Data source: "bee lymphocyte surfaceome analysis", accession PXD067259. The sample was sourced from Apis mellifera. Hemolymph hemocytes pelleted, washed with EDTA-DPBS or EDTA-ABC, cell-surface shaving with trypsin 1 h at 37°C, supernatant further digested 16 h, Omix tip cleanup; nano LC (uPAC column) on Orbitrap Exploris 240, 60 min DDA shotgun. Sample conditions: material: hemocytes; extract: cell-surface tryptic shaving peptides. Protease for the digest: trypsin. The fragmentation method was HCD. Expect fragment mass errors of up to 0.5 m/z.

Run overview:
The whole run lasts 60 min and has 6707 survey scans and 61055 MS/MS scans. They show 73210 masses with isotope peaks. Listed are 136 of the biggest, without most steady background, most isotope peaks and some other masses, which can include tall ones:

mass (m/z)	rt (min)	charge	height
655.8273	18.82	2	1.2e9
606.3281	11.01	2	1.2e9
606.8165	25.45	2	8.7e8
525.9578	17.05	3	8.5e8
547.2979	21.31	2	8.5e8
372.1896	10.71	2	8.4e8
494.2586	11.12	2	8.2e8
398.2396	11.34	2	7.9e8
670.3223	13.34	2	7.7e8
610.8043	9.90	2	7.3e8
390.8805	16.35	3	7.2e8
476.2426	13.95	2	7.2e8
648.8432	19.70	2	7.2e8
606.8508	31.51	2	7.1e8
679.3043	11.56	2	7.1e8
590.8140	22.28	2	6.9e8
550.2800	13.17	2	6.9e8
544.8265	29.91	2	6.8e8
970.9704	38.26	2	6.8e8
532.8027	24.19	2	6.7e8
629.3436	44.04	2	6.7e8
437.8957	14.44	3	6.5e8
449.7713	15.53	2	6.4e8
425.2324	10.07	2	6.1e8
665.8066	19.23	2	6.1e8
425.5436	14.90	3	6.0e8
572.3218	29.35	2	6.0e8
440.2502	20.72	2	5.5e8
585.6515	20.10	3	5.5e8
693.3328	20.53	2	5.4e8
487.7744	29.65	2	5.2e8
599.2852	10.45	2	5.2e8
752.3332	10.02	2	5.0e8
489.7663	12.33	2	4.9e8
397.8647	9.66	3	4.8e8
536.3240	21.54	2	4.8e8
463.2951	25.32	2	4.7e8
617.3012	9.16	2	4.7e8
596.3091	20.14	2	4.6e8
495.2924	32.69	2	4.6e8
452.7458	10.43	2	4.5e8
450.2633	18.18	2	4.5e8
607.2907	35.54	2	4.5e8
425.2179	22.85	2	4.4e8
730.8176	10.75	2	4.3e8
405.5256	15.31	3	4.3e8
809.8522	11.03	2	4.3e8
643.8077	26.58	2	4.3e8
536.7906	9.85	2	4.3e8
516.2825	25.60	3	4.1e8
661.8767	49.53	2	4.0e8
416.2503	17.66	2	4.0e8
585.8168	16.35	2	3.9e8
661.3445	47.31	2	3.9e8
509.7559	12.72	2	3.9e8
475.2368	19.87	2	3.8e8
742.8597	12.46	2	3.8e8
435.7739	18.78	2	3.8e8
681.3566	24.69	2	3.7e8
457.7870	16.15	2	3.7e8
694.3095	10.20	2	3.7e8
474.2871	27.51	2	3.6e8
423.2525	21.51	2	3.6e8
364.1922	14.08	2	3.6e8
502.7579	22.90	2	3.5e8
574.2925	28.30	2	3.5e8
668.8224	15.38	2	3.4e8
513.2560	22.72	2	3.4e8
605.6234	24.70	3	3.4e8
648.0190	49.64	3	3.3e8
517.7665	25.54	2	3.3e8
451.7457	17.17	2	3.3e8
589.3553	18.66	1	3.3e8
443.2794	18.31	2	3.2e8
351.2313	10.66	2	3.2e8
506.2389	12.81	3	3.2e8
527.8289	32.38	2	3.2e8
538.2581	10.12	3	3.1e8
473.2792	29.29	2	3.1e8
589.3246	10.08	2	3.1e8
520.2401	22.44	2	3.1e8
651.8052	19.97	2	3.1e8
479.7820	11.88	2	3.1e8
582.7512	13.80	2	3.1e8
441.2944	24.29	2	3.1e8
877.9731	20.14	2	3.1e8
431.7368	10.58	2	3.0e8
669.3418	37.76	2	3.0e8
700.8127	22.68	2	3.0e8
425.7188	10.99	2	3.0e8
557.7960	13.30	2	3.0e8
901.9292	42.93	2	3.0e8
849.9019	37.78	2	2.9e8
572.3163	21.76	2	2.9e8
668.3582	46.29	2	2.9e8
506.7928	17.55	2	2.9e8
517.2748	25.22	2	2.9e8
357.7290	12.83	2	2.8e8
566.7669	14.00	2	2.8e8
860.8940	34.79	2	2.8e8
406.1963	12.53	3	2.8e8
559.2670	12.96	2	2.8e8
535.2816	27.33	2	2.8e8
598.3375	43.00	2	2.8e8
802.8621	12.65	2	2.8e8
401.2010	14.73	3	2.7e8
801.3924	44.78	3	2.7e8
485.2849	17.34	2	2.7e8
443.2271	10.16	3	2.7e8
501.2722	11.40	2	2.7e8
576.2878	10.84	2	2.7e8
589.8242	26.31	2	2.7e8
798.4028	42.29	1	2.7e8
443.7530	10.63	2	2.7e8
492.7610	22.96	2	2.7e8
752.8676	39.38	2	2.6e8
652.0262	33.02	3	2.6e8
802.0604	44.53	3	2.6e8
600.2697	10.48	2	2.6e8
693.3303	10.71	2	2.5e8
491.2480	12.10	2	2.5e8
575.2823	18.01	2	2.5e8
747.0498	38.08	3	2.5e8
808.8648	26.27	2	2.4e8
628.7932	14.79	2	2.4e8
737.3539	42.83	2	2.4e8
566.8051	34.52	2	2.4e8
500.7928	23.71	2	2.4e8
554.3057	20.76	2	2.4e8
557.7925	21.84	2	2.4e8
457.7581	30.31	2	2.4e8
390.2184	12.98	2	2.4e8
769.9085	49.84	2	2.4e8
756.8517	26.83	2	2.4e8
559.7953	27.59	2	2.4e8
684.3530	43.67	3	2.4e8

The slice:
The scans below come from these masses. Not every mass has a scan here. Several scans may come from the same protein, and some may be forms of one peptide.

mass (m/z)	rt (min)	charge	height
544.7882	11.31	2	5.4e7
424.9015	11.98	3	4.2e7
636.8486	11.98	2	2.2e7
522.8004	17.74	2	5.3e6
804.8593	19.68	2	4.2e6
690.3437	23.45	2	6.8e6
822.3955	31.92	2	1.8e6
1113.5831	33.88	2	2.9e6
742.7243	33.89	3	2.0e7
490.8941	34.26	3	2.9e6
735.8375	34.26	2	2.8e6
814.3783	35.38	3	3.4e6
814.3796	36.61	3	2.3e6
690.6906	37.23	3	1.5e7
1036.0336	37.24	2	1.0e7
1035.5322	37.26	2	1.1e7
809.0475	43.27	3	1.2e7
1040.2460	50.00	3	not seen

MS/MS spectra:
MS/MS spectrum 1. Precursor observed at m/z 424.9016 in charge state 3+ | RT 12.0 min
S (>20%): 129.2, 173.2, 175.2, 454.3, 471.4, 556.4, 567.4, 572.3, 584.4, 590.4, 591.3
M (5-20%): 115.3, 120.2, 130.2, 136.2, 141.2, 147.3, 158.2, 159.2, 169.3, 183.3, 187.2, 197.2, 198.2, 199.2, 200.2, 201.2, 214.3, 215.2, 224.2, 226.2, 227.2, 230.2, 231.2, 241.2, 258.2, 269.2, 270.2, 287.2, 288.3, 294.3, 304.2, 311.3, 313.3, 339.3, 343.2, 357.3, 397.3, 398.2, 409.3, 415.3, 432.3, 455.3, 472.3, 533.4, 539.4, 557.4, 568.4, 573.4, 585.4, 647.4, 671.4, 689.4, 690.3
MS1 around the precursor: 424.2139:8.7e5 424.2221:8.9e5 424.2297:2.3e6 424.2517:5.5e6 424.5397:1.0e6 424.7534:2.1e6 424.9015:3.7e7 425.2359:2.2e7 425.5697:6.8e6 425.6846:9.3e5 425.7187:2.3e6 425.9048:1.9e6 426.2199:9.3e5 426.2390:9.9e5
What each peak is: y1 at 175.2, y2 at 304.2, y3 at 432.3, y4 at 533.4, y5 at 590.4, y6 at 689.4, b3 at 357.3, b4 at 471.4, b5 at 584.4, y1-NH3 at 158.2, y6-H2O at 671.4, b2-H2O at 224.2, b3-H2O at 339.3, b4-NH3 at 454.3, a2 at 214.3, b4-NH3 13C at 455.3, b4 13C at 472.3, b5 13C at 585.4, y5 13C at 591.3, y6 13C at 690.3
Ranking:
1. KLDNIVGTQER (prob. 99%)

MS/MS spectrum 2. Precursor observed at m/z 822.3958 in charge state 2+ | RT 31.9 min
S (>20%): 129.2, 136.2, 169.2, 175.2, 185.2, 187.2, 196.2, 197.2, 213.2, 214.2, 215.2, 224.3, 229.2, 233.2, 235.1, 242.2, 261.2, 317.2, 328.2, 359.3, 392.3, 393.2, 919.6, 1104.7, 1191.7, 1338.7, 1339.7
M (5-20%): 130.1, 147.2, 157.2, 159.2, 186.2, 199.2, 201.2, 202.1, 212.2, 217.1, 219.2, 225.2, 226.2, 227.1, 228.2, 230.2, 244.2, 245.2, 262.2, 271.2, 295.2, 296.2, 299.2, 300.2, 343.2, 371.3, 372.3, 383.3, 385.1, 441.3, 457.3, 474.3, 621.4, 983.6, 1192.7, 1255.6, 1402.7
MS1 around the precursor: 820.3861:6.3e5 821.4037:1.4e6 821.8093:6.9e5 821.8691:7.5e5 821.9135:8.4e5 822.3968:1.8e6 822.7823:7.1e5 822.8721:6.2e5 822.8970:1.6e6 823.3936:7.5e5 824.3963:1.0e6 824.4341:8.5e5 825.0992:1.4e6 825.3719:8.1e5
What each peak is: y1 at 175.2, y3 at 359.3, y4 at 474.3, y5 at 621.4, y8 at 983.6, y11 at 1255.6, y12 at 1402.7, b2 at 242.2, y1-H2O at 157.2, y2-NH3 at 271.2, y4-NH3 at 457.3, b2-H2O at 224.3, b3-H2O at 371.3, a2 at 214.2
Ranking:
1. QIFSGQSQM[Oxidation]FDALR (prob. 99%)

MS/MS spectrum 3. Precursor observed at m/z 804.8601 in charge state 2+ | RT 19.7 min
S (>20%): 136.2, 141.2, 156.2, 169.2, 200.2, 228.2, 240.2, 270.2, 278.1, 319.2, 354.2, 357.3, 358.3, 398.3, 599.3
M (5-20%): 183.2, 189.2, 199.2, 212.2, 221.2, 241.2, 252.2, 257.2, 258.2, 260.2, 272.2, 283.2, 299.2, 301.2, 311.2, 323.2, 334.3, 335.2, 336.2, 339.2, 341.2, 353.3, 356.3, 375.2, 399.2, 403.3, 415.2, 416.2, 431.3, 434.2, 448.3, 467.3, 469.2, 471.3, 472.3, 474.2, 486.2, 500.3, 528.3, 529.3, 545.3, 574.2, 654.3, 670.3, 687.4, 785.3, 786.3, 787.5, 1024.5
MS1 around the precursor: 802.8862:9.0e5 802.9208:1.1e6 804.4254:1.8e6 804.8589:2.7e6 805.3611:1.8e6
What each peak is: y1 at 156.2, y2 at 319.2, y3 at 434.2, y5 at 654.3, y6 at 785.3, y11^2 at 670.3, b2 at 169.2, b3 at 270.2, b4 at 341.2, b5 at 469.2, y2-H2O at 301.2, b3-H2O at 252.2, b4-H2O at 323.2, a2 at 141.2, imm Y at 136.2
Ranking:
1. APTAQVQQMGYDYH (prob. 99%)

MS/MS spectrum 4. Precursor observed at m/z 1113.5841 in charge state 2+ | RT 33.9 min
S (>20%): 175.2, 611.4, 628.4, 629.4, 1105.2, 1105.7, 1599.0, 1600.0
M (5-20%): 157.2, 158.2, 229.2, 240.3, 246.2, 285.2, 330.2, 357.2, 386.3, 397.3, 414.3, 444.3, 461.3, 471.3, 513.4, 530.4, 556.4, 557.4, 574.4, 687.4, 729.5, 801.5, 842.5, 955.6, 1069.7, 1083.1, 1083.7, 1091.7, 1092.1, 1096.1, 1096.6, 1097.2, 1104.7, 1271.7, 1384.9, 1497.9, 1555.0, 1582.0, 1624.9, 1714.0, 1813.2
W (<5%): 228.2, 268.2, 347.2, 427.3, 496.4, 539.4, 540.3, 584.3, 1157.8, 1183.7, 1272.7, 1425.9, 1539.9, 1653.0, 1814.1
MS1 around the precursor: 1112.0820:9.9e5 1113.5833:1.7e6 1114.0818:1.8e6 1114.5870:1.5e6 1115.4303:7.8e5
What each peak is: y1 at 175.2, y2 at 246.2, y3 at 347.2, y4 at 461.3, y5 at 574.4, y6 at 687.4, y7 at 801.5, y10 at 1157.8, y11 at 1271.7, y12 at 1384.9, y13 at 1497.9, y14 at 1599.0, y15 at 1714.0, y16 at 1813.2, b2 at 285.2, b3 at 414.3, b4 at 513.4, b5 at 628.4, b6 at 729.5, b7 at 842.5, b8 at 955.6, b9 at 1069.7, b10 at 1183.7, b12 at 1425.9, b13 at 1539.9, b14 at 1653.0, y1-H2O at 157.2, y2-H2O at 228.2, y2-NH3 at 229.2, y3-NH3 at 330.2, y4-NH3 at 444.3, y5-H2O at 556.4, y14-NH3 at 1582.0, b2-NH3 at 268.2, b3-NH3 at 397.3, b4-NH3 at 496.4, b5-NH3 at 611.4, a3 at 386.3, a14 at 1624.9, p-H2O^2 at 1104.7, b5 13C at 629.4, y11 13C at 1272.7, y14 13C at 1600.0, y16 13C at 1814.1
Ranking:
1. RQEVDTLLNNQNNILNTAR (prob. 99%)

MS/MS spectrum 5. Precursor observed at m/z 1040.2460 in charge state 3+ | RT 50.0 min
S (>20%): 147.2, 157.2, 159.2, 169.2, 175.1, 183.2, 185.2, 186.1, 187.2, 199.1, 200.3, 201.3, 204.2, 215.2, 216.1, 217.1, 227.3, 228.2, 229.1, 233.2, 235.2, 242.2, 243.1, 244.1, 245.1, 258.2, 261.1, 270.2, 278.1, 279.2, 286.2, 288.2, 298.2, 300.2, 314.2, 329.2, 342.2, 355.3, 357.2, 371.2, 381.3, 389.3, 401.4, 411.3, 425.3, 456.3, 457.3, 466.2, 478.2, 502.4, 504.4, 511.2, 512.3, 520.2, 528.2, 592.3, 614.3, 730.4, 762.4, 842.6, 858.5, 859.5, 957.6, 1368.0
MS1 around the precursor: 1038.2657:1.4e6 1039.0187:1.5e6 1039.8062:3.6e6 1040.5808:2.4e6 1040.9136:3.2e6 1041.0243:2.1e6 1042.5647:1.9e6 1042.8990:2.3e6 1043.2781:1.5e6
What each peak is: y1 at 175.1, y3 at 389.3, y4 at 504.4, y6 at 730.4, y7 at 858.5, y8 at 957.6, y12 at 1368.0, b2 at 201.3, b4 at 401.4, b8 at 842.6, y1-H2O at 157.2, y2-H2O or b3-H2O at 270.2, y2 or b3 at 288.2
Ranking:
1. SLSLISQIQVGGVQVGGQPGQQVQLIDTIR (prob. 90%)

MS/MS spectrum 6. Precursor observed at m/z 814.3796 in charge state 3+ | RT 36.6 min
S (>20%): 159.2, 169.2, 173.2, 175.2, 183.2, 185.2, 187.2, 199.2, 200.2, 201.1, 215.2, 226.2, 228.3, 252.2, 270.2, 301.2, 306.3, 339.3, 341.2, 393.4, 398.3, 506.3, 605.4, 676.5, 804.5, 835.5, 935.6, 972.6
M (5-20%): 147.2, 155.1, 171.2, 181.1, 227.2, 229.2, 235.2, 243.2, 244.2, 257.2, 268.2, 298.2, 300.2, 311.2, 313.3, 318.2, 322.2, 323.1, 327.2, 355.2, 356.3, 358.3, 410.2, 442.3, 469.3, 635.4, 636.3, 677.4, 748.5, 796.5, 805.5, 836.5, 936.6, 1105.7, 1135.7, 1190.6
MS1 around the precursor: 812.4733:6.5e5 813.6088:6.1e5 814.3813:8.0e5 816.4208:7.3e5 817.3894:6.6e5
Against scan 3, this peptide measures about 832.41 Da heavier. The peaks in common include scan 3's b2, b3, b4 and b5.
What each peak is: y1 at 175.2, y2 at 306.3, y5 at 635.4, y5^2 at 318.2, y6 at 748.5, y7 at 835.5, y8 at 972.6, y9 at 1135.7, b2 at 169.2, b3 at 270.2, b4 at 341.2, b5 at 469.3, b3-H2O at 252.2, a4 at 313.3, a8 at 796.5, y7 13C at 836.5
Ranking:
1. APTAQVQQM[Oxidation]GYDYHSLISEMR (prob. 99%)

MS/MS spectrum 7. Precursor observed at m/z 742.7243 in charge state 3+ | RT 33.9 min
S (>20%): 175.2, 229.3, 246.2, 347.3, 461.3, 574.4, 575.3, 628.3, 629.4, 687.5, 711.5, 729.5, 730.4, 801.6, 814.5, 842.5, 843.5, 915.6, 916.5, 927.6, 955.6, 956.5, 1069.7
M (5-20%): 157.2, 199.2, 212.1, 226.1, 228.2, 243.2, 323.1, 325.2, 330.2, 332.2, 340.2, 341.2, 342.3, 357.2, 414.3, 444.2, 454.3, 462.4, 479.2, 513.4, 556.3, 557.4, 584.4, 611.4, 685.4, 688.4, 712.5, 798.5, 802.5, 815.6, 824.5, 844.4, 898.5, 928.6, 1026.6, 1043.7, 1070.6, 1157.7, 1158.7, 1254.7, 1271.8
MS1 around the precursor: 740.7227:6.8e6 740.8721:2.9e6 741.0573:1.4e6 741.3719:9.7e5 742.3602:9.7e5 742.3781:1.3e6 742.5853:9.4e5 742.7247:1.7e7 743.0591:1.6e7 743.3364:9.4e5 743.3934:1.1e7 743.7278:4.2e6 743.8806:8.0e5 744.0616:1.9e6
The same neutral mass as scan 4, at another charge and at about the same time. The peaks in common include scan 4's y2, y3, y4, y5, y6, y7, y10 and y11.
What each peak is: y1 at 175.2, y2 at 246.2, y3 at 347.3, y4 at 461.3, y5 at 574.4, y6 at 687.5, y7 at 801.6, y8 at 915.6, y9 at 1043.7, y10 at 1157.7, y11 at 1271.8, b3 at 414.3, b4 at 513.4, b5 at 628.3, b6 at 729.5, b7 at 842.5, b8 at 955.6, b9 at 1069.7, y1-H2O at 157.2, y2-H2O at 228.2, y2-NH3 at 229.3, y3-NH3 at 330.2, y5-NH3 at 557.4, y11-NH3 at 1254.7, b5-NH3 at 611.4, b6-H2O at 711.5, b7-H2O at 824.5, a7 at 814.5, a8 at 927.6, y4 13C at 462.4, y5 13C at 575.3, b5 13C at 629.4, y6 13C at 688.4, b6 13C at 730.4, y7 13C at 802.5, b7 13C at 843.5, y8 13C at 916.5, b8 13C at 956.5, b9 13C at 1070.6, y10 13C at 1158.7
Ranking:
1. RQEVDTLLNNQNNILNTAR (prob. 99%)

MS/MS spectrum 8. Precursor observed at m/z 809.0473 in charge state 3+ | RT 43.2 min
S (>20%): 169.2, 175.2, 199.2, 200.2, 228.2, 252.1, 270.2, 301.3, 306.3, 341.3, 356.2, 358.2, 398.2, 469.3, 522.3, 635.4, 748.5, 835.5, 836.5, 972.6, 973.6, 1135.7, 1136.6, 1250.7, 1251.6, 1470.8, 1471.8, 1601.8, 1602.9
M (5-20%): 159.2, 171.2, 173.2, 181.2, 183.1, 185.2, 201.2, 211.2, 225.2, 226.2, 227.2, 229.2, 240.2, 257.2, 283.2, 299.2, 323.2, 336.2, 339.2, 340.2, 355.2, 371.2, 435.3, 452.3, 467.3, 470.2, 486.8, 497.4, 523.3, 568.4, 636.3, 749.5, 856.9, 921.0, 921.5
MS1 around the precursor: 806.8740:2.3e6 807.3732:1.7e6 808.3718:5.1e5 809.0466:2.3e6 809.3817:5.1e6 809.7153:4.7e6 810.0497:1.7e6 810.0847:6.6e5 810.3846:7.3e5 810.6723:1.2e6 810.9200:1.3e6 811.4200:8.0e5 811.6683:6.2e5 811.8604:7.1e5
Against scan 6, this peptide measures about 16.00 Da lighter. Recurring here: scan 6's b5, y1, y2, y5, y6, y7, y8 and y9.
What each peak is: y1 at 175.2, y2 at 306.3, y3 at 435.3, y4 at 522.3, y5 at 635.4, y6 at 748.5, y7 at 835.5, y8 at 972.6, y8^2 at 486.8, y9 at 1135.7, y10 at 1250.7, y12 at 1470.8, y13 at 1601.8, b2 at 169.2, b3 at 270.2, b4 at 341.3, b4^2 at 171.2, b5 at 469.3, b6 at 568.4, b3-H2O at 252.1, b4-H2O at 323.2, b5-NH3 at 452.3, y4 13C at 523.3, y5 13C at 636.3, y6 13C at 749.5, y7 13C at 836.5, y8 13C at 973.6, y9 13C at 1136.6, y10 13C at 1251.6, y12 13C at 1471.8, y13 13C at 1602.9
Ranking:
1. APTAQVQQMGYDYHSLISEMR (prob. 99%)

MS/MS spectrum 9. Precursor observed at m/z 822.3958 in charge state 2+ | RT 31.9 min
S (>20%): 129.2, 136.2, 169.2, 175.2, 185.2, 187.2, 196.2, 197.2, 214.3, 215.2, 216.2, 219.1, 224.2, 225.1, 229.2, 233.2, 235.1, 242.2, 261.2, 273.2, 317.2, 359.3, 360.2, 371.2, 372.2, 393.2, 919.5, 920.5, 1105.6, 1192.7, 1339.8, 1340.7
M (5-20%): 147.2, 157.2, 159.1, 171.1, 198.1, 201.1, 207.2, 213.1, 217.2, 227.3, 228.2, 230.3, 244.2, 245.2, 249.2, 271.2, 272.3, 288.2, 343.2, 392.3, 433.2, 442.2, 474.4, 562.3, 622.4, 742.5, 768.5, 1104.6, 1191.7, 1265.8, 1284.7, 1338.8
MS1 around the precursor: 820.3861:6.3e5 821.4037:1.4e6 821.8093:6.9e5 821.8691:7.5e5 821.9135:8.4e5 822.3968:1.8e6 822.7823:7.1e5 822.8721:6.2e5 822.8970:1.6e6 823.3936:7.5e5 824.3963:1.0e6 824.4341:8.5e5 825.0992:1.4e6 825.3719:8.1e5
The same precursor as scan 2 and at about the same time. The peaks in common include that scan's b2, y1, y3 and y4.
What each peak is: y1 at 175.2, y2 at 288.2, y3 at 359.3, y4 at 474.4, y6 at 768.5, b2 at 242.2, y1-H2O at 157.2, y2-NH3 at 271.2, b2-H2O at 224.2, b3-H2O at 371.2, a2 at 214.3
Ranking:
1. QIFSGQSQM[Oxidation]FDALR (prob. 90%)

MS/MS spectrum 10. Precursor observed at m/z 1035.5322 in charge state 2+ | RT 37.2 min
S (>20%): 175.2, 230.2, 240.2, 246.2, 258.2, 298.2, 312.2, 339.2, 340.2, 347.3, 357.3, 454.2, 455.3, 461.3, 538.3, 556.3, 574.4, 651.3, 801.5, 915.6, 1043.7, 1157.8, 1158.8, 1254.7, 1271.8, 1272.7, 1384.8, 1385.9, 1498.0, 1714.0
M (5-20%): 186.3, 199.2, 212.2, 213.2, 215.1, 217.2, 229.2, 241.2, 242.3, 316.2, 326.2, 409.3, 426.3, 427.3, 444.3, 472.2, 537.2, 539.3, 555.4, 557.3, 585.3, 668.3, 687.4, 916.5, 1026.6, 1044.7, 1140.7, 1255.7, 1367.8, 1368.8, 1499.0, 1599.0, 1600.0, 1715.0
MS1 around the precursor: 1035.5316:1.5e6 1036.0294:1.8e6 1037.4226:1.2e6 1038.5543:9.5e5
Compared with scan 7, the neutral mass is about 156.10 Da lighter. Shared peaks include scan 7's y4, y5, y6, y7, y8, y9, y10 and y11. Moved by the same mass: that scan's b3 to 258.2 (b2 here), b4 to 357.3 (b3 here), b5 to 472.2 (b4 here).
What each peak is: y1 at 175.2, y2 at 246.2, y3 at 347.3, y4 at 461.3, y5 at 574.4, y6 at 687.4, y7 at 801.5, y8 at 915.6, y9 at 1043.7, y10 at 1157.8, y11 at 1271.8, y12 at 1384.8, y13 at 1498.0, y14 at 1599.0, y15 at 1714.0, b2 at 258.2, b3 at 357.3, b4 at 472.2, y2-NH3 at 229.2, y10-NH3 at 1140.7, y11-NH3 at 1254.7, y12-NH3 at 1367.8, b2-H2O at 240.2, b3-H2O at 339.2, b3-NH3 at 340.2, b4-H2O at 454.2, b5-H2O at 555.4, b5-NH3 at 556.3, b6-H2O at 668.3, a2 at 230.2, a4 or y4-NH3 at 444.3, y8 13C at 916.5, y9 13C at 1044.7, y10 13C at 1158.8, y11-NH3 13C at 1255.7, y11 13C at 1272.7, y12-NH3 13C at 1368.8, y12 13C at 1385.9, y13 13C at 1499.0, y14 13C at 1600.0, y15 13C at 1715.0
Ranking:
1. QEVDTLLNNQNNILNTAR (prob. 99%)

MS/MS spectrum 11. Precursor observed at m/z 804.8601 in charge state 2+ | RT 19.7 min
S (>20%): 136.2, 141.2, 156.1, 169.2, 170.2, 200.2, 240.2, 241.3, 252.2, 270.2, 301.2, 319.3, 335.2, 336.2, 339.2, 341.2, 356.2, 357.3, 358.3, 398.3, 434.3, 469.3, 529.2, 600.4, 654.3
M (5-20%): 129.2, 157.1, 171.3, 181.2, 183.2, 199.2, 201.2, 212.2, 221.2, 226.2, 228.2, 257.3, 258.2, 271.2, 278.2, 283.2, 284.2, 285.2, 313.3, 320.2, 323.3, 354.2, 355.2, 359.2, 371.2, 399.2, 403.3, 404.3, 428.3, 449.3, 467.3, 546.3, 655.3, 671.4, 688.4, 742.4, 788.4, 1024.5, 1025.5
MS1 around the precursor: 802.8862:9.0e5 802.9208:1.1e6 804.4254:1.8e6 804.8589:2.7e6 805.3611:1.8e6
Same precursor as scan 3 and at about the same time. Recurring here: scan 3's b2, b3, b4, b5, y1, y2, y3 and y5.
What each peak is: y1 at 156.1, y2 at 319.3, y3 at 434.3, y5 at 654.3, b2 at 169.2, b3 at 270.2, b4 at 341.2, b5 at 469.3, y2-H2O at 301.2, y8-NH3 at 1024.5, b3-H2O at 252.2, b4-H2O at 323.3, a2 at 141.2, a4 at 313.3, imm Y at 136.2
Ranking:
1. APTAQVQQMGYDYH (prob. 99%)

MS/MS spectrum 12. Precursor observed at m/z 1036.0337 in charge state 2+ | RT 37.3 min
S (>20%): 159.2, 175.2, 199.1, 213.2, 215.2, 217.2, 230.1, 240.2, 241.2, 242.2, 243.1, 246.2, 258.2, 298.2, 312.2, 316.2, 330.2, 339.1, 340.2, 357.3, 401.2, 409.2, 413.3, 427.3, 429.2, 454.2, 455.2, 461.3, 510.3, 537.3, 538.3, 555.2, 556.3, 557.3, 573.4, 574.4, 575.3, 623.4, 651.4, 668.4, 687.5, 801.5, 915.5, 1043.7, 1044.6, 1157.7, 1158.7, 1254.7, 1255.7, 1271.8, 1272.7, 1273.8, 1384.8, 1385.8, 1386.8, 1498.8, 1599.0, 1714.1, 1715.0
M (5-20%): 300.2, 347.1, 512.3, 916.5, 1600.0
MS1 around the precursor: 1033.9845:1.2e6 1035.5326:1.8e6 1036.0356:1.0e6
What each peak is: y1 at 175.2, y2 at 246.2, y4 at 461.3, y5 at 574.4, y6 at 687.5, y7 at 801.5, y8 at 915.5, y9 at 1043.7, y10 at 1157.7, y11 at 1271.8, y12 at 1384.8, y14 at 1599.0, y15 at 1714.1, b2 at 258.2, b3 at 357.3, b5 at 573.4, y3-NH3 at 330.2, y11-NH3 at 1254.7, b2-H2O at 240.2, b3-NH3 at 340.2, b4-H2O at 454.2, b5-H2O at 555.2, b5-NH3 at 556.3, b6-H2O at 668.4, a2 at 230.1, y5 13C at 575.3, y8 13C at 916.5, y10 13C at 1158.7, y11 13C at 1272.7, y14 13C at 1600.0, y15 13C at 1715.0
Ranking:
1. QEVDTLLNNQNNILNTAR at M+1 (prob. 98%)

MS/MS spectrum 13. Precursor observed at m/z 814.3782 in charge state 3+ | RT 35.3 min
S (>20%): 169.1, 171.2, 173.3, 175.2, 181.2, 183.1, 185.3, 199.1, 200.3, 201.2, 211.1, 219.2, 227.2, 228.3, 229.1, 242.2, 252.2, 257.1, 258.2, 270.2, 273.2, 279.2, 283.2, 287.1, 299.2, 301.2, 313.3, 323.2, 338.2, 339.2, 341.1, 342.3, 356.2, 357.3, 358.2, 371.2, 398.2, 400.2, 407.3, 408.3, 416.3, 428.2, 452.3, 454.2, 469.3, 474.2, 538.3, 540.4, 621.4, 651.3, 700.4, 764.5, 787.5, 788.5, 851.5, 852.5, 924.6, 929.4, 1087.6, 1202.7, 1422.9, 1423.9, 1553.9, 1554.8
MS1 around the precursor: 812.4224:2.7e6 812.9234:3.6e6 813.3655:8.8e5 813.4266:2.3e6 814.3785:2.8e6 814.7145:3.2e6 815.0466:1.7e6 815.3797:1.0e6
Same precursor as scan 6. A modification may sit on another residue here, which would move the fragments between the two sites. The peaks in common include scan 6's b2, b3, b4, b5 and y1.
What each peak is: y1 at 175.2, y4 at 538.3, y5 at 651.3, y6 at 764.5, y7 at 851.5, b2 at 169.1, b3 at 270.2, b4 at 341.1, b5 at 469.3, b3-H2O at 252.2, b4-H2O at 323.2, a3 at 242.2, a4 at 313.3, y7 13C at 852.5
Ranking:
1. APTAQVQQMGYDYHSLISEM[Oxidation]R (prob. 90%)

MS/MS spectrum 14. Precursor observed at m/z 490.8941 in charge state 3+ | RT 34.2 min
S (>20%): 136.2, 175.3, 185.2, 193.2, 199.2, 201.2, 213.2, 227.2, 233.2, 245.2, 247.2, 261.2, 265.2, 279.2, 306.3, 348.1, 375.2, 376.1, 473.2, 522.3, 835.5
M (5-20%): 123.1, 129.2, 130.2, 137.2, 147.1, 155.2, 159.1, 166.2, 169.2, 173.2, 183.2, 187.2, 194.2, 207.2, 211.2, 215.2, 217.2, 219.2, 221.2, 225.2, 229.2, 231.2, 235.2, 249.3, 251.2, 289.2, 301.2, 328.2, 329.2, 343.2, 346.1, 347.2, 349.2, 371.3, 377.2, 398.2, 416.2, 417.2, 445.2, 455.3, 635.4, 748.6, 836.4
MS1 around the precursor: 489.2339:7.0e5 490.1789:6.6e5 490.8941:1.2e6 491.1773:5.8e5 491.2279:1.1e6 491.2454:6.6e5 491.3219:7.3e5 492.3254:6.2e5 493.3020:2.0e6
Against scan 8, this peptide measures about 954.46 Da lighter. Recurring here: that scan's y1, y2, y4, y5 and y7.
What each peak is: y1 at 175.3, y2 at 306.3, y4 at 522.3, y5 at 635.4, y7 at 835.5, b2 at 221.2, y2-NH3 at 289.2, a2 at 193.2, imm Y at 136.2
Ranking:
1. GYDYHSLISEMR (prob. 99%)

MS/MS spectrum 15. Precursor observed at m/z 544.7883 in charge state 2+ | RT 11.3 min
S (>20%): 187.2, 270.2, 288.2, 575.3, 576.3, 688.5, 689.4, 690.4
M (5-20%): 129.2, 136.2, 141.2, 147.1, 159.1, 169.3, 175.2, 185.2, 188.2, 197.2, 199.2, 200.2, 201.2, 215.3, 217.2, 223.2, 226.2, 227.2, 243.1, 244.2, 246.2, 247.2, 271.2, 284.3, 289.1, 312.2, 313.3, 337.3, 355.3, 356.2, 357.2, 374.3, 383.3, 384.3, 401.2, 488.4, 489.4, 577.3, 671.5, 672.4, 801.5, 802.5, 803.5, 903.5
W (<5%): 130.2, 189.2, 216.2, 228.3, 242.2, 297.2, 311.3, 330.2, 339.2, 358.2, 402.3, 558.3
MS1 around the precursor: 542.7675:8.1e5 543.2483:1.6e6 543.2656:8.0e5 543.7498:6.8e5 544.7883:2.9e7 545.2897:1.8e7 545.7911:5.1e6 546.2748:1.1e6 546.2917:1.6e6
What each peak is: y1 at 175.2, y2 at 246.2, y3 at 374.3, y4 at 488.4, y5 at 575.3, y6 at 688.5, y7 at 801.5, b2 at 187.2, b3 at 288.2, y5-NH3 at 558.3, y6-NH3 at 671.5, b2-H2O at 169.3, b3-H2O at 270.2, b4-H2O at 383.3, a2 at 159.1
Ranking:
1. ADTILSNQAR (prob. 99%)

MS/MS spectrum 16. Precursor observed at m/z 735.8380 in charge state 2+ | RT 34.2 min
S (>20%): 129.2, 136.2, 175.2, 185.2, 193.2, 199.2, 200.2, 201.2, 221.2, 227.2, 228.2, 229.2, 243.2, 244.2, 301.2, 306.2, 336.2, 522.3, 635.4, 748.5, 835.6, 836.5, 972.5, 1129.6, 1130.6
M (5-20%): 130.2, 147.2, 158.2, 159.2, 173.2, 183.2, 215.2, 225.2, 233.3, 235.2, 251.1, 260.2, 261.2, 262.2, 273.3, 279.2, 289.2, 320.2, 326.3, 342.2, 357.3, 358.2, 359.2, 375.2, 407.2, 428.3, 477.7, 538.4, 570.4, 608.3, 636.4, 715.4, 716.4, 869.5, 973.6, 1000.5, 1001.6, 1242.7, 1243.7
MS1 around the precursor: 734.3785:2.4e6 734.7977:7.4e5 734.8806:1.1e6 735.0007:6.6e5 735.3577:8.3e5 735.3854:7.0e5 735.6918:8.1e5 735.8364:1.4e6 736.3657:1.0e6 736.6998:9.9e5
The same neutral mass as scan 14, at another charge and at about the same time. Shared peaks include scan 14's b2, y1, y2, y4, y5 and y7.
What each peak is: y1 at 175.2, y2 at 306.2, y4 at 522.3, y5 at 635.4, y6 at 748.5, y7 at 835.6, y8 at 972.5, b2 at 221.2, b3 at 336.2, b5 at 636.4, y2-NH3 at 289.2, a2 at 193.2, a5 at 608.3, imm Y at 136.2, y7 13C at 836.5, y8 13C at 973.6
Ranking:
1. GYDYHSLISEMR (prob. 99%)

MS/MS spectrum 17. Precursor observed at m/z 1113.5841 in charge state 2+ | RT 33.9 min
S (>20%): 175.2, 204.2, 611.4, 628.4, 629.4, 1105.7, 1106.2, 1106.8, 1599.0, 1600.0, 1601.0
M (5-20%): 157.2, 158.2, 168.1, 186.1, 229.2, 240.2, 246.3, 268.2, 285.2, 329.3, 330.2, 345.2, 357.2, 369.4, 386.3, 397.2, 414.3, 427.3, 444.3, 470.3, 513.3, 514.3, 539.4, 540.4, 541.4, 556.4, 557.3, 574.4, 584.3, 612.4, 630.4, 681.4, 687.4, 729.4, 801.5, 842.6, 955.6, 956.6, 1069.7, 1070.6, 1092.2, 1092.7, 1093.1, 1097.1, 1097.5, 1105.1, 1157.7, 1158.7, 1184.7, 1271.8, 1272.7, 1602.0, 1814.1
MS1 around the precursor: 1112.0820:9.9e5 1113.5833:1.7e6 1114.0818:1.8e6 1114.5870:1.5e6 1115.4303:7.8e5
Same precursor as scan 4 and at about the same time. Shared peaks include that scan's y1, y2, y5, y6, y7, y10, y11 and y14.
What each peak is: y1 at 175.2, y2 at 246.3, y5 at 574.4, y6 at 687.4, y7 at 801.5, y10 at 1157.7, y11 at 1271.8, y14 at 1599.0, b2 at 285.2, b3 at 414.3, b4 at 513.3, b5 at 628.4, b6 at 729.4, b7 at 842.6, b8 at 955.6, b9 at 1069.7, y1-H2O at 157.2, y2-NH3 at 229.2, y3-H2O at 329.3, y3-NH3 at 330.2, y4-NH3 at 444.3, y5-H2O at 556.4, y5-NH3 at 557.3, b2-NH3 at 268.2, b3-NH3 at 397.2, b5-NH3 at 611.4, a3 at 386.3
Ranking:
1. RQEVDTLLNNQNNILNTAR (prob. 99%)

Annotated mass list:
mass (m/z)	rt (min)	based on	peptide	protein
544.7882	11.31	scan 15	ADTILSNQAR	Protein ERGIC-53 (A0A7M7LRS3)
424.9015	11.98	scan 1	KLDNIVGTQER	Protein ERGIC-53 (A0A7M7LRS3)
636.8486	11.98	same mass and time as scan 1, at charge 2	KLDNIVGTQER	Protein ERGIC-53 (A0A7M7LRS3)
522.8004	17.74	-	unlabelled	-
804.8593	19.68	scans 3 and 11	APTAQVQQMGYDYH	Protein ERGIC-53 (A0A7M7LRS3)
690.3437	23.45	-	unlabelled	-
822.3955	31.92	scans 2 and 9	QIFSGQSQM[Oxidation]FDALR	Protein ERGIC-53 (A0A7M7LRS3)
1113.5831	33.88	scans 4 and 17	RQEVDTLLNNQNNILNTAR	Protein ERGIC-53 (A0A7M7LRS3)
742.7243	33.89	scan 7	RQEVDTLLNNQNNILNTAR	Protein ERGIC-53 (A0A7M7LRS3)
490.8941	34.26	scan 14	GYDYHSLISEMR	Protein ERGIC-53 (A0A7M7LRS3)
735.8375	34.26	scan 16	GYDYHSLISEMR	Protein ERGIC-53 (A0A7M7LRS3)
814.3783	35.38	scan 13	APTAQVQQMGYDYHSLISEM[Oxidation]R	Protein ERGIC-53 (A0A7M7LRS3)
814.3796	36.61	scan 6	APTAQVQQM[Oxidation]GYDYHSLISEMR	Protein ERGIC-53 (A0A7M7LRS3)
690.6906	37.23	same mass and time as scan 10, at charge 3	QEVDTLLNNQNNILNTAR	Protein ERGIC-53 (A0A7M7LRS3)
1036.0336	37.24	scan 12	QEVDTLLNNQNNILNTAR at M+1	Protein ERGIC-53 (A0A7M7LRS3)
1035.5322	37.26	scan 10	QEVDTLLNNQNNILNTAR	Protein ERGIC-53 (A0A7M7LRS3)
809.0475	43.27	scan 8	APTAQVQQMGYDYHSLISEMR	Protein ERGIC-53 (A0A7M7LRS3)
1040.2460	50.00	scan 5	SLSLISQIQVGGVQVGGQPGQQVQLIDTIR	Protein ERGIC-53 (A0A7M7LRS3)

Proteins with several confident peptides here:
- Scans 1, 2, 3, 4, 5, 6, 7, 8, 9, 10, 11, 12, 13, 14, 15, 16 and 17: 9 peptides of Protein ERGIC-53 (550798, A0A7M7LRS3). These scans cover residues 320-333, 338-397 and 410-440 of its 504 residues.